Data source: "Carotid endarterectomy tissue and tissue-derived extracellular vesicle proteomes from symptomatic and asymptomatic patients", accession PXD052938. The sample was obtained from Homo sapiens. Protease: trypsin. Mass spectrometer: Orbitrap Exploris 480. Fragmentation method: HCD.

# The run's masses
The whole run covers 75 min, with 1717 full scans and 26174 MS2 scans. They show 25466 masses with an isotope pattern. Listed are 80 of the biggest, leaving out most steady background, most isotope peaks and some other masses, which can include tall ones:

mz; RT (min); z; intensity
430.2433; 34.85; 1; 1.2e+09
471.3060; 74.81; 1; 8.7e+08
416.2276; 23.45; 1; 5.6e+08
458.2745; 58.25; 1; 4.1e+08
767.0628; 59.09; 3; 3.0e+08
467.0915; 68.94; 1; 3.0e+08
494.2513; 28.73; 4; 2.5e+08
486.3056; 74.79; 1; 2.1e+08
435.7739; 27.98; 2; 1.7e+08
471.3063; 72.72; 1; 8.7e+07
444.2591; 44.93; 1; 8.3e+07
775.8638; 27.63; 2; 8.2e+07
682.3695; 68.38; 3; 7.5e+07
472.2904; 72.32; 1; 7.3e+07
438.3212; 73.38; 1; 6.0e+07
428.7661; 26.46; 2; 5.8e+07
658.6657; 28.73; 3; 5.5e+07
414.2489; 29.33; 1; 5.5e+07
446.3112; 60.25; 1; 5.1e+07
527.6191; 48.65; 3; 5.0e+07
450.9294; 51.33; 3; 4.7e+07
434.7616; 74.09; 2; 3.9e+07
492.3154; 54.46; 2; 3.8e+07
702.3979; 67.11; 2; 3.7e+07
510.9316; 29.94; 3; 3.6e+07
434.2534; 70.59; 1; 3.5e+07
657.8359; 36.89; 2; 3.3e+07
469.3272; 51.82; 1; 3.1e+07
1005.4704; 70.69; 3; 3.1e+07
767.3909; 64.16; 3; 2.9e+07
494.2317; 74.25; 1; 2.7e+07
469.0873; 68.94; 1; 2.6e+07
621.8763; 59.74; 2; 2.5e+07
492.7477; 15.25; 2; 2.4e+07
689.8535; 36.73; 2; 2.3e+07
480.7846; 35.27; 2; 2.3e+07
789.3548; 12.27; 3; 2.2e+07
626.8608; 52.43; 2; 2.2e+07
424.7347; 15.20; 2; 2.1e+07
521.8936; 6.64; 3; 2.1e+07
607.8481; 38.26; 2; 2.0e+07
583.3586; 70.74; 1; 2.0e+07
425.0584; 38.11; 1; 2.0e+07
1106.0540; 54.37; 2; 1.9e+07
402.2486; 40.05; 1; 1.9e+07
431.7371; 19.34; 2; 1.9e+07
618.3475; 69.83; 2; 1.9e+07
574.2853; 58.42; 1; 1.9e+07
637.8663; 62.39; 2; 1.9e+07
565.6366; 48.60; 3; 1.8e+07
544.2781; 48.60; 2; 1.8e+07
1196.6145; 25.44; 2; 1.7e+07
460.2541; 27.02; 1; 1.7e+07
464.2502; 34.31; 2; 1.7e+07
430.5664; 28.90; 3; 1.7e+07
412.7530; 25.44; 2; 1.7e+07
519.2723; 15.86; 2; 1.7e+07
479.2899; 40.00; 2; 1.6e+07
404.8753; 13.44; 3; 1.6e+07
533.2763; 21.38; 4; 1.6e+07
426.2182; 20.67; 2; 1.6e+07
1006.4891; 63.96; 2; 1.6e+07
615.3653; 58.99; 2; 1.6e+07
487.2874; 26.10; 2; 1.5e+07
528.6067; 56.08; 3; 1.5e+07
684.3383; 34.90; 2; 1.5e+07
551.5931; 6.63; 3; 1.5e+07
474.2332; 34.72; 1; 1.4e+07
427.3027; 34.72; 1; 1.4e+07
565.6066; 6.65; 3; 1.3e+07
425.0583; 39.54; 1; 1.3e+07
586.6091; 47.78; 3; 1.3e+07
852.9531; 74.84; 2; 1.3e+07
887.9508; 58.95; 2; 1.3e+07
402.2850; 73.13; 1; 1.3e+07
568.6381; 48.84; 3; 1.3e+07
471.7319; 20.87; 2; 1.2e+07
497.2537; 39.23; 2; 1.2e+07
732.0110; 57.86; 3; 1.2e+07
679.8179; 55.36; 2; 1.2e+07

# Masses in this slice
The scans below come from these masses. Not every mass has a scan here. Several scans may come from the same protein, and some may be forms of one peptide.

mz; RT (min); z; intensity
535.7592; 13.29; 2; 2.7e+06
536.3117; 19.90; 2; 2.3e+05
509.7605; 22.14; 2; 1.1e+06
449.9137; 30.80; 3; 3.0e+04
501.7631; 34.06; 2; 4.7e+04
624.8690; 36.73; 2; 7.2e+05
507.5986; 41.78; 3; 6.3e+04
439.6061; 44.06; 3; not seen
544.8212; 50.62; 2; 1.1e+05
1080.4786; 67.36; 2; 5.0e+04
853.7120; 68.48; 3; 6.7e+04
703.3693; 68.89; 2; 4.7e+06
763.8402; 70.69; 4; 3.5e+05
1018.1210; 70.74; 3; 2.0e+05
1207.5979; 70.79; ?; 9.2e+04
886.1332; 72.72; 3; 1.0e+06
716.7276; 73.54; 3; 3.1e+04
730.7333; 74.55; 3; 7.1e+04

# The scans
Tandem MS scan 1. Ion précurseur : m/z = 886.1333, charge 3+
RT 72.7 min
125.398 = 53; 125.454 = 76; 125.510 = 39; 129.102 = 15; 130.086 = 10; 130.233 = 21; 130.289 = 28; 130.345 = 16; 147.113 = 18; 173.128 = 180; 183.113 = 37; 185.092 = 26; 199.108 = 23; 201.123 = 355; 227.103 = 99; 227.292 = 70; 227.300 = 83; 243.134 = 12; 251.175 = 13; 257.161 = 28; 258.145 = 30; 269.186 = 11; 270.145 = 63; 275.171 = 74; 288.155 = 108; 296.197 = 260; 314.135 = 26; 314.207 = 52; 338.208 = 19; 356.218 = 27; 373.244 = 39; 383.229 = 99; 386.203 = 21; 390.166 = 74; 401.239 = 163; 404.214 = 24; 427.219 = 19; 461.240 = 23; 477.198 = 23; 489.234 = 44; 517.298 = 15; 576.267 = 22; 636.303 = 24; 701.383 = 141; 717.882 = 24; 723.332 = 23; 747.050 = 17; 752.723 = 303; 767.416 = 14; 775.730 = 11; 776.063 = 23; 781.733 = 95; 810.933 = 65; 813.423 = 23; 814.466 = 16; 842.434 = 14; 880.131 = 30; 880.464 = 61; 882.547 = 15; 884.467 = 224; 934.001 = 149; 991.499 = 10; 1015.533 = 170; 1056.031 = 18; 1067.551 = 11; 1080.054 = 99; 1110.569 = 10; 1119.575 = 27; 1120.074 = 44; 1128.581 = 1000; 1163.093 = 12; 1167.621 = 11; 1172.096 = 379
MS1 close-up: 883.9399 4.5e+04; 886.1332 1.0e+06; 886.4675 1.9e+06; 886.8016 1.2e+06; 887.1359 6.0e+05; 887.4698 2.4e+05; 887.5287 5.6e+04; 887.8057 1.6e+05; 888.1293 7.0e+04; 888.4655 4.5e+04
Peptide: ISLSPEYVFSVSTFRELPSLEQK
Est. probability: 99%
From: Collagen alpha-3(VI) chain (COL6A3, P12111)
Explained peaks:
m/z 129.102: y1-H2O
m/z 130.086: y1-NH3
m/z 147.113: y1
m/z 173.128: a2
m/z 183.113: b2-H2O
m/z 185.092: int. SP
m/z 199.108: int. PE-CO
m/z 201.123: b2
m/z 227.103: int. PE
m/z 243.134: int. EL
m/z 257.161: y2-H2O
m/z 258.145: y2-NH3
m/z 270.145: int. SLS-H2O
m/z 275.171: y2
m/z 288.155: int. SLS
m/z 296.197: b3-H2O
m/z 314.135: int. SPE
m/z 314.207: b3
m/z 373.244: a4
m/z 383.229: b4-H2O
m/z 386.203: y3-H2O
m/z 390.166: int. PEY
m/z 401.239: b4
m/z 404.214: y3
m/z 427.219: int. LSPE
m/z 477.198: int. SPEY
m/z 489.234: int. PEYV
m/z 517.298: y4
m/z 636.303: int. PEYVF
m/z 701.383: y6
m/z 717.882: y12++
m/z 723.332: int. PEYVFS
m/z 767.416: y13++
m/z 781.733: y20+++
m/z 810.933: y14++
m/z 814.466: y7
m/z 880.131: p-H2O+++
m/z 880.464: p-NH3+++
m/z 884.467: y15++
m/z 934.001: y16++
m/z 1015.533: y17++
m/z 1080.054: y18++
m/z 1119.575: y19-H2O++
m/z 1120.074: y19-NH3++
m/z 1128.581: y19++
m/z 1163.093: y20-H2O++
m/z 1172.096: y20++

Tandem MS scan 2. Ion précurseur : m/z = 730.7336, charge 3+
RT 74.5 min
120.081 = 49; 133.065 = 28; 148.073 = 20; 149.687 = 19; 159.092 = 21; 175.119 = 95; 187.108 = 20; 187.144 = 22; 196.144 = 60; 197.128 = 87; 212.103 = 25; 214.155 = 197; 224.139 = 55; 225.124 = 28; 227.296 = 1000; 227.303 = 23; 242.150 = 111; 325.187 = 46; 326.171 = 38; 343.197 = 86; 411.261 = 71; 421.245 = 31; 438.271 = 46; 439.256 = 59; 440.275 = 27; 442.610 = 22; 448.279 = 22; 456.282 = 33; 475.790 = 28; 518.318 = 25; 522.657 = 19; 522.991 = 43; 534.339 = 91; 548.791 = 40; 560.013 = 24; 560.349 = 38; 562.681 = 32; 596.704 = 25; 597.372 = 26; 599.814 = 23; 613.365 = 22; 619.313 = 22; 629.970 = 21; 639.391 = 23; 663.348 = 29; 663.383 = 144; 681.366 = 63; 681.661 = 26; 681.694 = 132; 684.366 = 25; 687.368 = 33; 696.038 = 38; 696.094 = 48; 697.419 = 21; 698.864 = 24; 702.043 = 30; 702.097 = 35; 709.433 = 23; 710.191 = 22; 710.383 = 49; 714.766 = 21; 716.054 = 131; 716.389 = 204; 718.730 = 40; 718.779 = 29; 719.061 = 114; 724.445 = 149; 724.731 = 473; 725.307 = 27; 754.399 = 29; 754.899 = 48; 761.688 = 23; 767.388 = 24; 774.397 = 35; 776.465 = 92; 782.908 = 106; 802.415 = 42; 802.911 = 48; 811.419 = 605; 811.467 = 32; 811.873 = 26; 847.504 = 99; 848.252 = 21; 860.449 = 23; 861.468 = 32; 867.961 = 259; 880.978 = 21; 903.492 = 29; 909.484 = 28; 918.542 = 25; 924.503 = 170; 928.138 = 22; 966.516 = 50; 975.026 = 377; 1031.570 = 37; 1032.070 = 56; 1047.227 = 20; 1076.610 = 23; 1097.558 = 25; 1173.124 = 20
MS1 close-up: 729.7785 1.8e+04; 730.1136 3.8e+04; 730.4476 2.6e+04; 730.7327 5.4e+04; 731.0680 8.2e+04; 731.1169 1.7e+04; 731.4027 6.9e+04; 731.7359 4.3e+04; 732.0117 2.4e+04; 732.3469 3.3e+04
Peptide: no peptide assigned

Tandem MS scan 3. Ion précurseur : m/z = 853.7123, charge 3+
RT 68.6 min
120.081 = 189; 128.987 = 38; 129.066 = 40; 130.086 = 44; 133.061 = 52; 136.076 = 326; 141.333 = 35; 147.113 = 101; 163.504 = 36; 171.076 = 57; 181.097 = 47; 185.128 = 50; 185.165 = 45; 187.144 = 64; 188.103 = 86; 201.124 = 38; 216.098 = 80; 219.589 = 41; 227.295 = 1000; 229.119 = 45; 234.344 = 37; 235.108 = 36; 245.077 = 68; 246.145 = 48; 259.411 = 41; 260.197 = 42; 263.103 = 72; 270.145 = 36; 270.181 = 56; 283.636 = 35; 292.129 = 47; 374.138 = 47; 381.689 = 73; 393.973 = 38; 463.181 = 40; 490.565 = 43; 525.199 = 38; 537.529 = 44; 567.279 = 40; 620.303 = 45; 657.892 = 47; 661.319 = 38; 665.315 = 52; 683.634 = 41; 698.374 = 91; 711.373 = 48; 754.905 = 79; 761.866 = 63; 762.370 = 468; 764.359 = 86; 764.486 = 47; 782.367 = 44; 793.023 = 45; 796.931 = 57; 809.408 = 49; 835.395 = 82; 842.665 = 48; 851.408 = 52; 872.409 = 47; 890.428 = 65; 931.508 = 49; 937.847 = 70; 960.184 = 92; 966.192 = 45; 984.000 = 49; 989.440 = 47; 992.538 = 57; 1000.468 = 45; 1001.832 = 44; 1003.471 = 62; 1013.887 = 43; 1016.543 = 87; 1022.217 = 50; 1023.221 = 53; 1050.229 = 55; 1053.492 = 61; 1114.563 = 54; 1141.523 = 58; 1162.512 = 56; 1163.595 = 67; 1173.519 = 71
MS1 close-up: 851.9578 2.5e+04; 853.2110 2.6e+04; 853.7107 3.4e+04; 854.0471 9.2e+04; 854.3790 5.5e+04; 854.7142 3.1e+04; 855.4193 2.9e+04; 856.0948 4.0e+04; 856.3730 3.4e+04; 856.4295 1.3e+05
Peptide: NTPSGPVEAFDFDEYQPEM[+15.9949]LEK
Est. probability: 90%
From: Collagen alpha-3(VI) chain (COL6A3, P12111)
Explained peaks:
m/z 120.081: immonium F
m/z 130.086: y1-NH3
m/z 136.076: immonium Y
m/z 147.113: y1
m/z 188.103: a2
m/z 216.098: b2
m/z 374.138: int. PEM[+15.9949]
m/z 381.689: y6++
m/z 463.181: int. EAFD
m/z 525.199: int. FDFD
m/z 567.279: int. PSGPVE
m/z 665.315: y5
m/z 698.374: y6-CH4SO
m/z 762.370: y6
m/z 764.359: b8-H2O
m/z 782.367: b8
m/z 835.395: b9-H2O
m/z 890.428: y7
m/z 1000.468: b10
m/z 1053.492: y8

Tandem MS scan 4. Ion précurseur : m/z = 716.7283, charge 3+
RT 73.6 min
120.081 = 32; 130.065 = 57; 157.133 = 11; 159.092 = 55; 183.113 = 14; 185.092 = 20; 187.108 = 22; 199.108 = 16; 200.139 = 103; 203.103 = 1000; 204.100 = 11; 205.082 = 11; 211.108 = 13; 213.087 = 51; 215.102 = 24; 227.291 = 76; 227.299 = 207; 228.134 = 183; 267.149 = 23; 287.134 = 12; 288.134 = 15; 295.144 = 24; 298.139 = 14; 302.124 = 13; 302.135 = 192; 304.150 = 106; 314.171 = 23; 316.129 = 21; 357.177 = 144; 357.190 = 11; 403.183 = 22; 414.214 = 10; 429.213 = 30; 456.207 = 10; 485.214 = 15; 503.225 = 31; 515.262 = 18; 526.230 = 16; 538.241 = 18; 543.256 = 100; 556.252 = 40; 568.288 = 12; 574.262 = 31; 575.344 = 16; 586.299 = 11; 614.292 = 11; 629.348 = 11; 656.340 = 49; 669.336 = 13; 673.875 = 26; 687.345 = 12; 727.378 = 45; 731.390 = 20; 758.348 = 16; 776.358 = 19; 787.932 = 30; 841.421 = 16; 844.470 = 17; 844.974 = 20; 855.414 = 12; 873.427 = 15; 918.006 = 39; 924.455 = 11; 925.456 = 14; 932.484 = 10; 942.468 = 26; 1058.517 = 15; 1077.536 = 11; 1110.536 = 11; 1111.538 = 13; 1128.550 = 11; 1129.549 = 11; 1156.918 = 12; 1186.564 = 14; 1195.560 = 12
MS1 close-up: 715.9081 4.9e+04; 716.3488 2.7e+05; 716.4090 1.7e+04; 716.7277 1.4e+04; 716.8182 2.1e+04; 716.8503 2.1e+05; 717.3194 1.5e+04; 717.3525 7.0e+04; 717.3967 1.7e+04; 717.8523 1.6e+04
Peptide: DVVFLLDGSEGVRSGFPLLK
Est. probability: 90%
From: Collagen alpha-3(VI) chain (COL6A3, P12111)
Explained peaks:
m/z 120.081: immonium F
m/z 187.108: a2
m/z 215.102: b2
m/z 314.171: b3
m/z 673.875: y13++
m/z 731.390: y14++
m/z 787.932: y15++
m/z 844.470: y16++
m/z 844.974: y16++ M+1
m/z 918.006: y17++

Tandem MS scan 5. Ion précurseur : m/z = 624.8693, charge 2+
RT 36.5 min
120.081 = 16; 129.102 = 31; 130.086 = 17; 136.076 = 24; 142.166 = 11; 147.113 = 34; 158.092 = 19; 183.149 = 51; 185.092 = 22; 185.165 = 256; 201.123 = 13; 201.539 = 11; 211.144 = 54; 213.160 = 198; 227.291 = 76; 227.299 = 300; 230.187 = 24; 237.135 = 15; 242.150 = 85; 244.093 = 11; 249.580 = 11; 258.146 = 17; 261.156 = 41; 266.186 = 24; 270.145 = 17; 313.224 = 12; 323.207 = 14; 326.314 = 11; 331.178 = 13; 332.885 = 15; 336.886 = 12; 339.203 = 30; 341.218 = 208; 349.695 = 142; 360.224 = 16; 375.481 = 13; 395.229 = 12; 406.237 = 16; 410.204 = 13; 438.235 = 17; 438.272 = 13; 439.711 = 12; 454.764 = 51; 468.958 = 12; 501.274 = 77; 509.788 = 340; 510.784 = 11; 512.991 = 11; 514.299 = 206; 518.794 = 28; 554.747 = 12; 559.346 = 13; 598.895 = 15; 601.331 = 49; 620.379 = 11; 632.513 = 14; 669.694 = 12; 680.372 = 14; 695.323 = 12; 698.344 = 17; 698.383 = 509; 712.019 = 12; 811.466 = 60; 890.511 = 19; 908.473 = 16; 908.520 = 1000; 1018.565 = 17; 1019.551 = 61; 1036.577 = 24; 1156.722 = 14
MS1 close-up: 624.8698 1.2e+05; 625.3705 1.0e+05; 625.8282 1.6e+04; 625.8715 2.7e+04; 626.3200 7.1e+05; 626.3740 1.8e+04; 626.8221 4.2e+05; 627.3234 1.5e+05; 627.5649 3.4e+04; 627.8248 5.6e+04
Peptide: VLQPLPSPGVGGK
Est. probability: 99%
From: Collagen alpha-3(VI) chain (COL6A3, P12111)
Explained peaks:
m/z 129.102: y1-H2O
m/z 130.086: y1-NH3
m/z 147.113: y1
m/z 183.149: int. PL-CO
m/z 185.092: int. PS
m/z 185.165: a2
m/z 211.144: int. PL
m/z 213.160: b2
m/z 242.150: int. LQ
m/z 261.156: y3
m/z 313.224: a3
m/z 323.207: b3-H2O
m/z 339.203: int. LQP
m/z 341.218: b3
m/z 349.695: y8++
m/z 360.224: y4
m/z 395.229: int. PLPS
m/z 406.237: y9++
m/z 438.235: int. PSPGV
m/z 438.272: b4
m/z 454.764: y10++
m/z 509.788: y11-H2O++
m/z 514.299: y6
m/z 518.794: y11++
m/z 601.331: y7
m/z 680.372: y8-H2O
m/z 698.383: y8
m/z 811.466: y9
m/z 890.511: y10-H2O
m/z 908.520: y10
m/z 1018.565: y11-H2O
m/z 1019.551: y11-NH3
m/z 1036.577: y11

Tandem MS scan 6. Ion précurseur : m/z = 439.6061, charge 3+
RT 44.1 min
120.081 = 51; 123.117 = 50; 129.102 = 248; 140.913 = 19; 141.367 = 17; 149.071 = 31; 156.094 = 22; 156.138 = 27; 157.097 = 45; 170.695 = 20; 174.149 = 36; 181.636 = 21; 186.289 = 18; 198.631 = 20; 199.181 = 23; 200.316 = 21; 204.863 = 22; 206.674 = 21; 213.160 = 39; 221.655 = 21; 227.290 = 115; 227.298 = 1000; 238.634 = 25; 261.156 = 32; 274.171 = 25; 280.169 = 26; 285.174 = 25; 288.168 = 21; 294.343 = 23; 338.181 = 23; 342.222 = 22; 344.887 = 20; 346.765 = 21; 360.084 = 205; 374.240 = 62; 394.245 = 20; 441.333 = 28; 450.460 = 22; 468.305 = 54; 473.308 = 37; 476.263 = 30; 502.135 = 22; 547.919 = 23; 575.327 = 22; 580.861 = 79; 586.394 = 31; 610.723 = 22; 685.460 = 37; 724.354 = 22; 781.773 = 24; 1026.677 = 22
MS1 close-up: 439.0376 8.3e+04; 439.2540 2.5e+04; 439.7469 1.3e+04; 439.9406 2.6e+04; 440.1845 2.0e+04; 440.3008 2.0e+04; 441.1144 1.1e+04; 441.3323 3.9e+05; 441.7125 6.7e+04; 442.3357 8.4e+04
Peptide: GVPQHLVLVLGGK
Est. probability: 99%
From: Collagen alpha-3(VI) chain (COL6A3, P12111)
Explained peaks:
m/z 129.102: a2
m/z 157.097: b2
m/z 261.156: y3
m/z 374.240: y4
m/z 468.305: y9++
m/z 473.308: y5
m/z 476.263: int. PQHL
m/z 575.327: int. PQHLV
m/z 580.861: y11++
m/z 586.394: y6
m/z 685.460: y7

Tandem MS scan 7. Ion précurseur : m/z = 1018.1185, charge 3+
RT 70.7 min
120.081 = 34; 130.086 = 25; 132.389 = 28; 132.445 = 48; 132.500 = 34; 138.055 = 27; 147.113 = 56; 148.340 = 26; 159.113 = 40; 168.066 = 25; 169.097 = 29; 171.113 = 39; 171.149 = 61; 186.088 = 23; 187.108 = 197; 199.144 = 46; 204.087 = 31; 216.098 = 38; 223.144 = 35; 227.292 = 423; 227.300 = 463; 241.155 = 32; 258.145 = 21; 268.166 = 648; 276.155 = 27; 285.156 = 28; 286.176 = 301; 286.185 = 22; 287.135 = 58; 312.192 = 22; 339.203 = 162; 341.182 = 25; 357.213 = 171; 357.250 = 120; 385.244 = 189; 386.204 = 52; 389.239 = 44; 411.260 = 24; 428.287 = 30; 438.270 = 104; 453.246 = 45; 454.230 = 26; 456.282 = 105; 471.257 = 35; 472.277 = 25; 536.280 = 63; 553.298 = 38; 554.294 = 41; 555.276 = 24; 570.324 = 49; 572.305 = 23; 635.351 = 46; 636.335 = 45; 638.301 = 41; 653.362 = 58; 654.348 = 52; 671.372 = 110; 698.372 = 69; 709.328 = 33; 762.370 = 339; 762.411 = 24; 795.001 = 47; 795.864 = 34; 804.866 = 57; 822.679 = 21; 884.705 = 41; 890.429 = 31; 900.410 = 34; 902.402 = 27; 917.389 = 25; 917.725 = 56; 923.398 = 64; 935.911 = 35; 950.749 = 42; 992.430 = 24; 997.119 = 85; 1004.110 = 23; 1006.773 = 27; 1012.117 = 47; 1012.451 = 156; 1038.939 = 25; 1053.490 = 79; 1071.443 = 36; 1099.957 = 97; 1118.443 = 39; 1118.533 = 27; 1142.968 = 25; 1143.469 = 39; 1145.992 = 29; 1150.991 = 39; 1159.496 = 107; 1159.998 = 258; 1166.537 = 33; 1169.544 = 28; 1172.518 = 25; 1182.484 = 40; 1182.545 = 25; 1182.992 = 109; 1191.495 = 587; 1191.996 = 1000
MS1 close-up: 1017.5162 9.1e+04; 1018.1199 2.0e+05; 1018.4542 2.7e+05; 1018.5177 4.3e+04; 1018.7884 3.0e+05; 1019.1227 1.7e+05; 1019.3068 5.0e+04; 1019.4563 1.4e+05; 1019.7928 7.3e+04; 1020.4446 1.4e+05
Compared with scan 3, the neutral mass is about 493.22 Da heavier. Shared peaks include that scan's y1, y6, y7 and y8.
Peptide: VSVVANTPSGPVEAFDFDEYQPEM[+15.9949]LEK, carrying a calcium ion in place of two protons (+37.947 Da) at an undetermined site
Est. probability: 90%
From: Collagen alpha-3(VI) chain (COL6A3, P12111)
Explained peaks:
m/z 120.081: immonium F
m/z 130.086: y1-NH3
m/z 147.113: y1
m/z 159.113: a2
m/z 169.097: b2-H2O
m/z 171.113: int. VA
m/z 171.149: int. VV-CO
m/z 186.088: int. AN
m/z 187.108: b2
m/z 199.144: int. VV
m/z 216.098: int. NT
m/z 258.145: y2-H2O
m/z 268.166: b3-H2O
m/z 276.155: y2
m/z 285.156: int. VAN
m/z 286.176: b3
m/z 287.135: int. ANT
m/z 341.182: int. SGPV
m/z 357.213: int. SVVA
m/z 357.250: a4
m/z 385.244: b4
m/z 386.204: int. VANT
m/z 389.239: y3
m/z 428.287: a5
m/z 438.270: b5-H2O
m/z 456.282: b5
m/z 472.277: y4-CH4SO
m/z 536.280: y4
m/z 553.298: b6-NH3
m/z 570.324: b6
m/z 653.362: b7-H2O
m/z 654.348: b7-NH3
m/z 671.372: b7
m/z 698.372: y6-CH4SO
m/z 762.370: y6
m/z 890.429: y7
m/z 1012.117: p-H2O+++
m/z 1012.451: p-NH3+++
m/z 1053.490: y8
m/z 1118.533: y9-CH4SO
m/z 1142.968: y19++
m/z 1143.469: y19++ M+1
m/z 1159.496: y20-CH4SO++
m/z 1159.998: y20-CH4SO++ M+1
m/z 1182.484: y20-H2O++
m/z 1182.545: y9
m/z 1182.992: y20-H2O++ M+1
m/z 1191.495: y20++
m/z 1191.996: y20++ M+1

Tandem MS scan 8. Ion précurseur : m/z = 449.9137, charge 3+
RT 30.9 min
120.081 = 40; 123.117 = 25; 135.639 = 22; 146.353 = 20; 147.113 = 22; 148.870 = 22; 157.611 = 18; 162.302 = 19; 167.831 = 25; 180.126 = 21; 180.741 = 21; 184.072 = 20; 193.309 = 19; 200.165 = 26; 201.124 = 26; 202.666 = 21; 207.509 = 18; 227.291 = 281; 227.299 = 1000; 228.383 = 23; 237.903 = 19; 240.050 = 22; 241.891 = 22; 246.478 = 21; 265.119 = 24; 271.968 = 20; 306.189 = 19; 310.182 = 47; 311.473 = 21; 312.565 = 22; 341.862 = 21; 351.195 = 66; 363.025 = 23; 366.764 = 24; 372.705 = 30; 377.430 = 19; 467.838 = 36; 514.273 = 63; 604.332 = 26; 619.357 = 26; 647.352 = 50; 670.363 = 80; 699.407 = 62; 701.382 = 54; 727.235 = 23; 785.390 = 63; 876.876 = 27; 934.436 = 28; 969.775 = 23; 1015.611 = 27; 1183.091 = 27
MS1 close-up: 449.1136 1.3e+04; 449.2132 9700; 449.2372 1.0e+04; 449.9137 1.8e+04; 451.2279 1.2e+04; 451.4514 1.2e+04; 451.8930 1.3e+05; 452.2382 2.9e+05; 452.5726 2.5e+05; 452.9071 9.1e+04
Peptide: TFRELPSLEQK
Est. probability: 40%
From: Collagen alpha-3(VI) chain (COL6A3, P12111), if the peptide is right
Explained peaks:
m/z 120.081: immonium F
m/z 147.113: y1
m/z 351.195: y6++
m/z 372.705: b6++
m/z 604.332: y5
m/z 619.357: a5
m/z 647.352: b5
m/z 701.382: y6

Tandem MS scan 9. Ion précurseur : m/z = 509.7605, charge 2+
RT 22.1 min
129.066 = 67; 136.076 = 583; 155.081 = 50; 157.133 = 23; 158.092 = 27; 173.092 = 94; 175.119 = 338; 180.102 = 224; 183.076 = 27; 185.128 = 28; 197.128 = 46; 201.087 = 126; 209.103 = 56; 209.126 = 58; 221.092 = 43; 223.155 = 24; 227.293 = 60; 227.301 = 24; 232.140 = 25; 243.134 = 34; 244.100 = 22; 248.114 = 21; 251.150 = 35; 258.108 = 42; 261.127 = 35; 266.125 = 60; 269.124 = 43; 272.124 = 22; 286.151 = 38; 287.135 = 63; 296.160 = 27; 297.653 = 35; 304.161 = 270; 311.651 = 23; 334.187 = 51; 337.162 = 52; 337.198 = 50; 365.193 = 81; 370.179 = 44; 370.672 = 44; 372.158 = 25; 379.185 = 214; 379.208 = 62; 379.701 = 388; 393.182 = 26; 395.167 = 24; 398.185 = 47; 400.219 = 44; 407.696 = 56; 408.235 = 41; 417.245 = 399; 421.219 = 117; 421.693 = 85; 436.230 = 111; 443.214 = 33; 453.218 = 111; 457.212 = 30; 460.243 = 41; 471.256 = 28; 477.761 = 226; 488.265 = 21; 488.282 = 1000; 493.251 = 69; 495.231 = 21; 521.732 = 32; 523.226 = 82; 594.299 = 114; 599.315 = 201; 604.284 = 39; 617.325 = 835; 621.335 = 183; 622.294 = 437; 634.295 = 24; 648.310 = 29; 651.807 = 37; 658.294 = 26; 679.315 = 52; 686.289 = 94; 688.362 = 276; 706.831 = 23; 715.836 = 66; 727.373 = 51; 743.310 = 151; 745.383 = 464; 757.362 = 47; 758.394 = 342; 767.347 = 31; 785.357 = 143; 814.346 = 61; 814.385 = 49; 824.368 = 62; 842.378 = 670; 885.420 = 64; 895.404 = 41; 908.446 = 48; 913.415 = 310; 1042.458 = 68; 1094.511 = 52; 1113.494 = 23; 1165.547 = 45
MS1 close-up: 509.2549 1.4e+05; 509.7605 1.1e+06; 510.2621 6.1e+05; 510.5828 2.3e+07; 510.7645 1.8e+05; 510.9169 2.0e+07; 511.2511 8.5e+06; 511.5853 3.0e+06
Peptide: LM[+15.9949]HLEFGR
Est. probability: 99%
From: Collagen alpha-3(VI) chain (COL6A3, P12111)
Explained peaks:
m/z 158.092: y1-NH3
m/z 175.119: y1
m/z 197.128: b2-CH4SO
m/z 232.140: y2
m/z 261.127: b2
m/z 311.651: b5-H2O++
m/z 334.187: b3-CH4SO
m/z 379.208: y3
m/z 379.701: y6++
m/z 398.185: b3
m/z 421.219: y7-CH4SO++
m/z 453.218: y7++
m/z 477.761: p-CH4SO++
m/z 621.335: y5
m/z 758.394: y6

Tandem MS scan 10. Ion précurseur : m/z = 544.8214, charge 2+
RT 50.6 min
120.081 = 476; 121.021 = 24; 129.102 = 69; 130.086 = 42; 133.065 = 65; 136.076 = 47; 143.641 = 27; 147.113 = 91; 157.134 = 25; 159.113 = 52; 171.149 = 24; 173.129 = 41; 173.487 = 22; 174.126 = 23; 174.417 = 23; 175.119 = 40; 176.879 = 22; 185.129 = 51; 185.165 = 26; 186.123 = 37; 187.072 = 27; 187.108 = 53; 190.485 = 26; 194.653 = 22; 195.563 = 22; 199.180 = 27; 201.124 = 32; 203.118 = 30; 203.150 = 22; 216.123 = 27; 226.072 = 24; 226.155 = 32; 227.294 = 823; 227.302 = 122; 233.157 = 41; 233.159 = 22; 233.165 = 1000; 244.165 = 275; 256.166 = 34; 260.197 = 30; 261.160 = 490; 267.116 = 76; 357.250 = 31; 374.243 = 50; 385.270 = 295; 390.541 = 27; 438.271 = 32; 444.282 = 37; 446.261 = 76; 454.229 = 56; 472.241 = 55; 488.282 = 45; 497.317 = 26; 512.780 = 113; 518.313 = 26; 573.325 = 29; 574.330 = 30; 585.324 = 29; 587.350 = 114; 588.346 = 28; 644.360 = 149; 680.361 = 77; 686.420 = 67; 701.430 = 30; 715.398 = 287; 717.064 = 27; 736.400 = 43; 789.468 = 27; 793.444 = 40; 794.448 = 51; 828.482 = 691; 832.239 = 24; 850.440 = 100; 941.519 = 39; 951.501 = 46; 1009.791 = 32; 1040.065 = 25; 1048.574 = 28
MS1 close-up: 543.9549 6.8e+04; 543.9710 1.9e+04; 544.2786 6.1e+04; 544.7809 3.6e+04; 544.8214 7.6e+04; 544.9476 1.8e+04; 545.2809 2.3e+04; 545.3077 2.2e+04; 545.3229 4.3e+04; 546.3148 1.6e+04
Peptide: FILAAESLPK
Est. probability: 99%
From: Collagen alpha-3(VI) chain (COL6A3, P12111)
Explained peaks:
m/z 120.081: immonium F
m/z 129.102: y1-H2O
m/z 130.086: y1-NH3
m/z 147.113: y1
m/z 157.134: int. LA-CO
m/z 173.129: int. SL-CO
m/z 185.129: int. LA
m/z 201.124: int. SL
m/z 226.155: y2-H2O
m/z 233.165: a2
m/z 244.165: y2
m/z 256.166: int. LAA
m/z 261.160: b2
m/z 357.250: y3
m/z 374.243: b3
m/z 444.282: y4
m/z 573.325: y5
m/z 644.360: y6
m/z 715.398: y7
m/z 828.482: y8

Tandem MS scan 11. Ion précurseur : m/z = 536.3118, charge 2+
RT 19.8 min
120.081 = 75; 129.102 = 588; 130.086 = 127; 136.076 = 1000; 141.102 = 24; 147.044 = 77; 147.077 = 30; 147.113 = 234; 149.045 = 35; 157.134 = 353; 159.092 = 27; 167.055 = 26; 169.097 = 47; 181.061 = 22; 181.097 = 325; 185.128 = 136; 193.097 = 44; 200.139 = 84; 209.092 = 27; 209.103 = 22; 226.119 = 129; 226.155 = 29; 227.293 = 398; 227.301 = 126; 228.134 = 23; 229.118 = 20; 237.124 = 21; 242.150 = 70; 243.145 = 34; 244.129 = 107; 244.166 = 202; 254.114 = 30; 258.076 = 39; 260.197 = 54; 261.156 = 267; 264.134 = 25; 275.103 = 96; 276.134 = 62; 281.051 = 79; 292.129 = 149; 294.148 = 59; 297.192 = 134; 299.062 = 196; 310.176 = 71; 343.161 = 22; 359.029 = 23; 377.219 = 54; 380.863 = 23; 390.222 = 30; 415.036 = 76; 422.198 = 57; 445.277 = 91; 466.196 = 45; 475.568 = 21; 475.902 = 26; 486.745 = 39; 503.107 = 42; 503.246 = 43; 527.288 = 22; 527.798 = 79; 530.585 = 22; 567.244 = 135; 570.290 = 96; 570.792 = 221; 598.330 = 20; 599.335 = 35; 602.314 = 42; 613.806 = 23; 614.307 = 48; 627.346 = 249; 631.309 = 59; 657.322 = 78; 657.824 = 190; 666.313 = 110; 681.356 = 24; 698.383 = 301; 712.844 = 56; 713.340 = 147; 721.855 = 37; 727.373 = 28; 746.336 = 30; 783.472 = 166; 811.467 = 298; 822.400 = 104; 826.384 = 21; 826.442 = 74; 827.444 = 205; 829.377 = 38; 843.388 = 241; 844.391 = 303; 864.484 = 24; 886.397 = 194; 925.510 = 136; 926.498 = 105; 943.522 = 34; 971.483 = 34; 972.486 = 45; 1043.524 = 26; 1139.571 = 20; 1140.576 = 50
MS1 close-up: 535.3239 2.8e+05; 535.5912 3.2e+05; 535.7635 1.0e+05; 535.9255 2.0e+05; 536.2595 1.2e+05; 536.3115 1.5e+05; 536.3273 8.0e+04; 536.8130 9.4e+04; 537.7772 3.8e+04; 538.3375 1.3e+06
Peptide: RQ[+0.9840]IIDAINK
Est. probability: 95%
From: Collagen alpha-3(VI) chain (COL6A3, P12111)
Explained peaks:
m/z 129.102: y1-H2O
m/z 130.086: y1-NH3
m/z 147.113: y1
m/z 243.145: y2-H2O
m/z 244.129: y2-NH3
m/z 261.156: y2
m/z 445.277: y4
m/z 527.798: p-NH3++
m/z 627.346: b5
m/z 681.356: b6-NH3
m/z 698.383: b6
m/z 783.472: a7
m/z 811.467: b7
m/z 925.510: b8

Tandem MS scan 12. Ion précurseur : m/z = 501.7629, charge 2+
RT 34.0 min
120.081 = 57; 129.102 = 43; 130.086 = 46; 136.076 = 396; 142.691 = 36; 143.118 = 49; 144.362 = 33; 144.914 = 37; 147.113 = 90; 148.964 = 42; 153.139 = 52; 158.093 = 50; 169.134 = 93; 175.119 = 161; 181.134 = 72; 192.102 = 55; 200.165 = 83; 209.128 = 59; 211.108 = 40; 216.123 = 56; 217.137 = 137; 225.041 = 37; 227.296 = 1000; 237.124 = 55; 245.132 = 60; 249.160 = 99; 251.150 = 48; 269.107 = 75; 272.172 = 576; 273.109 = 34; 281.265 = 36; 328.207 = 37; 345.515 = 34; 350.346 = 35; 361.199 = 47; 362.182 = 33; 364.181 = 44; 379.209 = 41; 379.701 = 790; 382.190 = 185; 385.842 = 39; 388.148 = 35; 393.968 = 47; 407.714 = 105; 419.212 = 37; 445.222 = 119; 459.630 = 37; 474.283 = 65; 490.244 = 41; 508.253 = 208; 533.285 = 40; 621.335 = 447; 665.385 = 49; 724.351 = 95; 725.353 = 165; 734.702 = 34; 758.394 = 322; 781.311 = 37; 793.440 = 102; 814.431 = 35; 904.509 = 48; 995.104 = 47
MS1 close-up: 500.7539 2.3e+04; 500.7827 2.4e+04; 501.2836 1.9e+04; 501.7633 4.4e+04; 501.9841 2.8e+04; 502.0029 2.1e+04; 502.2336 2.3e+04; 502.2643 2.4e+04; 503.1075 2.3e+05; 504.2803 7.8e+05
Against scan 9, the neutral mass is about 16.00 Da lighter. Shared peaks include that scan's y1, y3, y5, y6 and y6++. Moved by the same mass, divided by the ion's charge: scan 9's b2 to 245.132, b3 to 382.190, y7++ to 445.222.
Peptide: LMHLEFGR
Est. probability: 99%
From: Collagen alpha-3(VI) chain (COL6A3, P12111)
Explained peaks:
m/z 120.081: immonium F
m/z 158.093: y1-NH3
m/z 175.119: y1
m/z 217.137: a2
m/z 245.132: b2
m/z 361.199: y3-H2O
m/z 362.182: y3-NH3
m/z 364.181: b3-H2O
m/z 379.209: y3
m/z 379.701: y6++
m/z 382.190: b3
m/z 445.222: y7++
m/z 490.244: y4-H2O
m/z 508.253: y4
m/z 621.335: y5
m/z 758.394: y6

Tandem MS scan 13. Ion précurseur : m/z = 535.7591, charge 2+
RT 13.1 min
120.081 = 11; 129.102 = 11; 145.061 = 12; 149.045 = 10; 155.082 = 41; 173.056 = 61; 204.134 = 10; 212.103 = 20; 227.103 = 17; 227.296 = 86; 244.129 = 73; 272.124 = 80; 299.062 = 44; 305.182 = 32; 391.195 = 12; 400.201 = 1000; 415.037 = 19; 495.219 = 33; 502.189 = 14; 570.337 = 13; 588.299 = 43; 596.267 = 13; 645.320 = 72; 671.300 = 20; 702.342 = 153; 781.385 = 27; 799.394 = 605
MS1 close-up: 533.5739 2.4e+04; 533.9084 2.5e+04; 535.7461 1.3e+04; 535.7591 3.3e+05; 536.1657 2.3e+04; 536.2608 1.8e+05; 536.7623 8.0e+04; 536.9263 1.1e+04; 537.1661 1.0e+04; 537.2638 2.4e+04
Peptide: DGVPGGPGETGK
Est. probability: 99%
From: Collagen alpha-3(VI) chain (COL6A3, P12111)
Explained peaks:
m/z 129.102: y1-H2O
m/z 145.061: a2
m/z 155.082: int. PG
m/z 173.056: b2
m/z 204.134: y2
m/z 212.103: int. PGG
m/z 244.129: a3
m/z 272.124: b3
m/z 305.182: y3
m/z 391.195: y9-H2O++
m/z 400.201: y9++
m/z 495.219: int. PGGPGE
m/z 588.299: y6
m/z 645.320: y7
m/z 702.342: y8
m/z 781.385: y9-H2O
m/z 799.394: y9

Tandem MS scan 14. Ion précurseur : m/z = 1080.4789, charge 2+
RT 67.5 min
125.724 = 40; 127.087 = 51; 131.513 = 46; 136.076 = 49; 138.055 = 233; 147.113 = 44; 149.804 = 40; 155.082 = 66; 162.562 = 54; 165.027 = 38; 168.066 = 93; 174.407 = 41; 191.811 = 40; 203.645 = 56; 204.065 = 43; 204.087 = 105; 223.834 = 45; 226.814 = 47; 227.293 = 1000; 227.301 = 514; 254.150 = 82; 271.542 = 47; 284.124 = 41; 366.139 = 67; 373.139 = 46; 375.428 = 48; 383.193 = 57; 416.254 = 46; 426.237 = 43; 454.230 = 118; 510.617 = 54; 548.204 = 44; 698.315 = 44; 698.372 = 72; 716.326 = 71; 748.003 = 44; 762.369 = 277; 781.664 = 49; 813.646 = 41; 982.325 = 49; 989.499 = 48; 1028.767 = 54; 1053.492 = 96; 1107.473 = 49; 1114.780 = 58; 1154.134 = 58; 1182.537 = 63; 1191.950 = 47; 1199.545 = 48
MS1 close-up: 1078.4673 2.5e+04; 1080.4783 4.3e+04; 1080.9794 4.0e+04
Compared with scan 3, this peptide measures about 399.17 Da lighter. Recurring here: that scan's y1, y6 and y8. Shifted by that mass: scan 3's b8 to 383.193 (b4 here).
Peptide: GPVEAFDFDEYQPEM[+15.9949]LEK
Est. probability: 90%
Runners-up: GPVEAFDFDEYQP[+15.9949]EMLEK - 10%
The doubt is over which residue is modified.
From: Collagen alpha-3(VI) chain (COL6A3, P12111)
Explained peaks for the first candidate:
m/z 127.087: a2
m/z 136.076: immonium Y
m/z 147.113: y1
m/z 155.082: b2
m/z 254.150: b3
m/z 383.193: b4
m/z 426.237: a5
m/z 454.230: b5
m/z 698.315: b7-H2O
m/z 698.372: y6-CH4SO
m/z 716.326: b7
m/z 762.369: y6
m/z 989.499: y8-CH4SO
m/z 1053.492: y8
m/z 1107.473: b10
m/z 1182.537: y9

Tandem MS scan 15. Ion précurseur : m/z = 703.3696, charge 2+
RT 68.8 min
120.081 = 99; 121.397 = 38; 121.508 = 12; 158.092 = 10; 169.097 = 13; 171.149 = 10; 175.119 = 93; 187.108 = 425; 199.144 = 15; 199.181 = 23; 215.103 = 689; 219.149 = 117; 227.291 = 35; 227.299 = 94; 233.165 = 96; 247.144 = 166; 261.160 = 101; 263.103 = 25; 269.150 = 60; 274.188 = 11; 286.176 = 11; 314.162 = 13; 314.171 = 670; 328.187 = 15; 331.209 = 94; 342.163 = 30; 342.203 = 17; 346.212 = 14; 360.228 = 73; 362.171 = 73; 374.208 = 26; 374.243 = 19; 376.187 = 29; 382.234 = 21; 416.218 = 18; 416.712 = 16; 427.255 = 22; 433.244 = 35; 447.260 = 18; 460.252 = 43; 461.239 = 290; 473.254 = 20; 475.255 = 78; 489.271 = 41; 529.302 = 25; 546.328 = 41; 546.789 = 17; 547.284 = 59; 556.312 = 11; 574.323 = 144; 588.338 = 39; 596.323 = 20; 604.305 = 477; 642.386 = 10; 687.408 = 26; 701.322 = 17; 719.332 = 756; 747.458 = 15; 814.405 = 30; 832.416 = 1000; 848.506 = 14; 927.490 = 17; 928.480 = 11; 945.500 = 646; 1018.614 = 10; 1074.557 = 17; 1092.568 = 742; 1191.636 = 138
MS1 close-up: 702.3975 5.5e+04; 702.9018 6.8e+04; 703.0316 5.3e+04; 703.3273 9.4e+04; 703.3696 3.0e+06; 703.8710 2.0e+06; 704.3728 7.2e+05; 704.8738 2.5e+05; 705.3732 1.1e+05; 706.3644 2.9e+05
Relative to scan 4, the neutral mass is about 742.44 Da lighter. Shared peaks include scan 4's b2 and b3. Shifted by that mass, divided by the ion's charge: that scan's y15++ to 416.712 (y8++ here), y16++ to 473.254 (y9++ here), y17++ to 546.789 (y10++ here).
Peptide: DVVFLLDGSEGVR
Est. probability: 99%
From: Collagen alpha-3(VI) chain (COL6A3, P12111)
Explained peaks:
m/z 120.081: immonium F
m/z 158.092: y1-NH3
m/z 171.149: int. VV-CO
m/z 175.119: y1
m/z 187.108: a2
m/z 199.144: int. VV
m/z 215.103: b2
m/z 219.149: int. VF-CO
m/z 233.165: int. FL-CO
m/z 247.144: int. VF
m/z 261.160: int. FL
m/z 274.188: y2
m/z 286.176: a3
m/z 314.171: b3
m/z 331.209: y3
m/z 342.203: int. LLD
m/z 346.212: int. VVF
m/z 360.228: int. VFL
m/z 374.243: int. FLL
m/z 416.712: y8++
m/z 433.244: a4
m/z 460.252: y4
m/z 461.239: b4
m/z 473.254: y9++
m/z 489.271: int. FLLD
m/z 546.328: a5
m/z 546.789: y10++
m/z 547.284: y5
m/z 556.312: b5-H2O
m/z 574.323: b5
m/z 596.323: y11++
m/z 604.305: y6
m/z 687.408: b6
m/z 701.322: y7-H2O
m/z 719.332: y7
m/z 814.405: y8-H2O
m/z 832.416: y8
m/z 927.490: y9-H2O
m/z 928.480: b9-H2O
m/z 945.500: y9
m/z 1074.557: y10-H2O
m/z 1092.568: y10
m/z 1191.636: y11

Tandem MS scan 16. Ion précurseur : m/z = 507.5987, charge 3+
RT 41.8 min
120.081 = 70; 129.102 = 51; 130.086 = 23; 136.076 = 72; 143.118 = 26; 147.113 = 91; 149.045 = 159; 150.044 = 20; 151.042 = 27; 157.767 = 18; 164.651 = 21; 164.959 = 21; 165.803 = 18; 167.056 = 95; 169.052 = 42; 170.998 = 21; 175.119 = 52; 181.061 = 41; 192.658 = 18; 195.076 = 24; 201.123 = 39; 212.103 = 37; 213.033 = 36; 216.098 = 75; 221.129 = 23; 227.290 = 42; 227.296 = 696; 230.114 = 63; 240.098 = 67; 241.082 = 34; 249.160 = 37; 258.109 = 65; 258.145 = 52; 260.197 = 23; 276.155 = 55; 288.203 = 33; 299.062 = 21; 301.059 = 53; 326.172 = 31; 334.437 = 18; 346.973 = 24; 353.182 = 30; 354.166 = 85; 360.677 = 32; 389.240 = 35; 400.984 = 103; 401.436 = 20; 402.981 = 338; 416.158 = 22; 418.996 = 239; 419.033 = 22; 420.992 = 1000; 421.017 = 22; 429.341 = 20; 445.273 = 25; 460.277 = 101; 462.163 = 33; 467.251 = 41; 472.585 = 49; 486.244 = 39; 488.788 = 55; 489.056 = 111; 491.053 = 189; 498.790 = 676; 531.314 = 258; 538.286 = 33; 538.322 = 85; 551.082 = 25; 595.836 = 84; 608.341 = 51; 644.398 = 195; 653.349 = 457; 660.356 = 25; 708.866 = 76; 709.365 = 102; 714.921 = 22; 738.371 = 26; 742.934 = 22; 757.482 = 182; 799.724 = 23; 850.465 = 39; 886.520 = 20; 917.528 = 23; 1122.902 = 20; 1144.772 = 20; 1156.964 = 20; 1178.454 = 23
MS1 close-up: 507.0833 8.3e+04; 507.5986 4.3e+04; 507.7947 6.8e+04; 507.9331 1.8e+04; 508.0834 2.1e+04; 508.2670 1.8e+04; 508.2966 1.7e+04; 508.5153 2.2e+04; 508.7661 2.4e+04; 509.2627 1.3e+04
Peptide: SQDDVSRFAQVIR
Est. probability: 90%
From: Collagen alpha-3(VI) chain (COL6A3, P12111)
Explained peaks:
m/z 120.081: immonium F
m/z 175.119: y1
m/z 216.098: b2
m/z 288.203: y2
m/z 445.273: y7++
m/z 488.788: y8++
m/z 538.322: y9++
m/z 595.836: y10++
m/z 653.349: y11++
m/z 708.866: y12-NH3++
m/z 709.365: y12-NH3++ M+1
Likely interfering peptide: QEILAALEK (2+, m/z 507.79): y1 147.113, b2 258.109, y2 276.155, y3 389.240, y4 460.277, y5 531.314, y6 644.398, y7 757.482, y8 886.520

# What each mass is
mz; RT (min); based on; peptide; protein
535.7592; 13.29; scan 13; DGVPGGPGETGK; COL6A3
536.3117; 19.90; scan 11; RQ[+0.9840]IIDAINK; COL6A3
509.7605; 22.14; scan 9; LM[+15.9949]HLEFGR; COL6A3
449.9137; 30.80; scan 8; TFRELPSLEQK (only a guess); COL6A3, if the peptide is right
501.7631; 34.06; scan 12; LMHLEFGR; COL6A3
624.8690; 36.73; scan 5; VLQPLPSPGVGGK; COL6A3
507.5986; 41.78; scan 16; SQDDVSRFAQVIR; COL6A3
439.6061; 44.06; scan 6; GVPQHLVLVLGGK; COL6A3
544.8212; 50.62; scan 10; FILAAESLPK; COL6A3
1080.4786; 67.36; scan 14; GPVEAFDFDEYQPEM[+15.9949]LEK (site uncertain); COL6A3
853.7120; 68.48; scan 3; NTPSGPVEAFDFDEYQPEM[+15.9949]LEK; COL6A3
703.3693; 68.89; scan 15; DVVFLLDGSEGVR; COL6A3
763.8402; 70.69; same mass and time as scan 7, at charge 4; VSVVANTPSGPVEAFDFDEYQPEM[+15.9949]LEK and a calcium ion in place of two protons (+37.947 Da), position not fixed by the fragments; COL6A3
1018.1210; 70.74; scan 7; VSVVANTPSGPVEAFDFDEYQPEM[+15.9949]LEK with a calcium ion in place of two protons (+37.947 Da); the site is not settled; COL6A3
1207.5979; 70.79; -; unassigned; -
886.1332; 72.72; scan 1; ISLSPEYVFSVSTFRELPSLEQK; COL6A3
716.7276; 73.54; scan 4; DVVFLLDGSEGVRSGFPLLK; COL6A3
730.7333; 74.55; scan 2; unassigned; -

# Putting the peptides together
- Scans 1, 3, 4, 5, 6, 7, 9, 10, 11, 12, 13, 14, 15 and 16: 13 peptides of Collagen alpha-3(VI) chain (COL6A3, P12111). These scans cover residues 992-1001, 1029-1048, 1219-1231, 1381-1403, 1539-1564, 1700-1708, 1887-1913, 1991-1998 and 2185-2196 of its 3177 residues. Scan 8 may belong here too.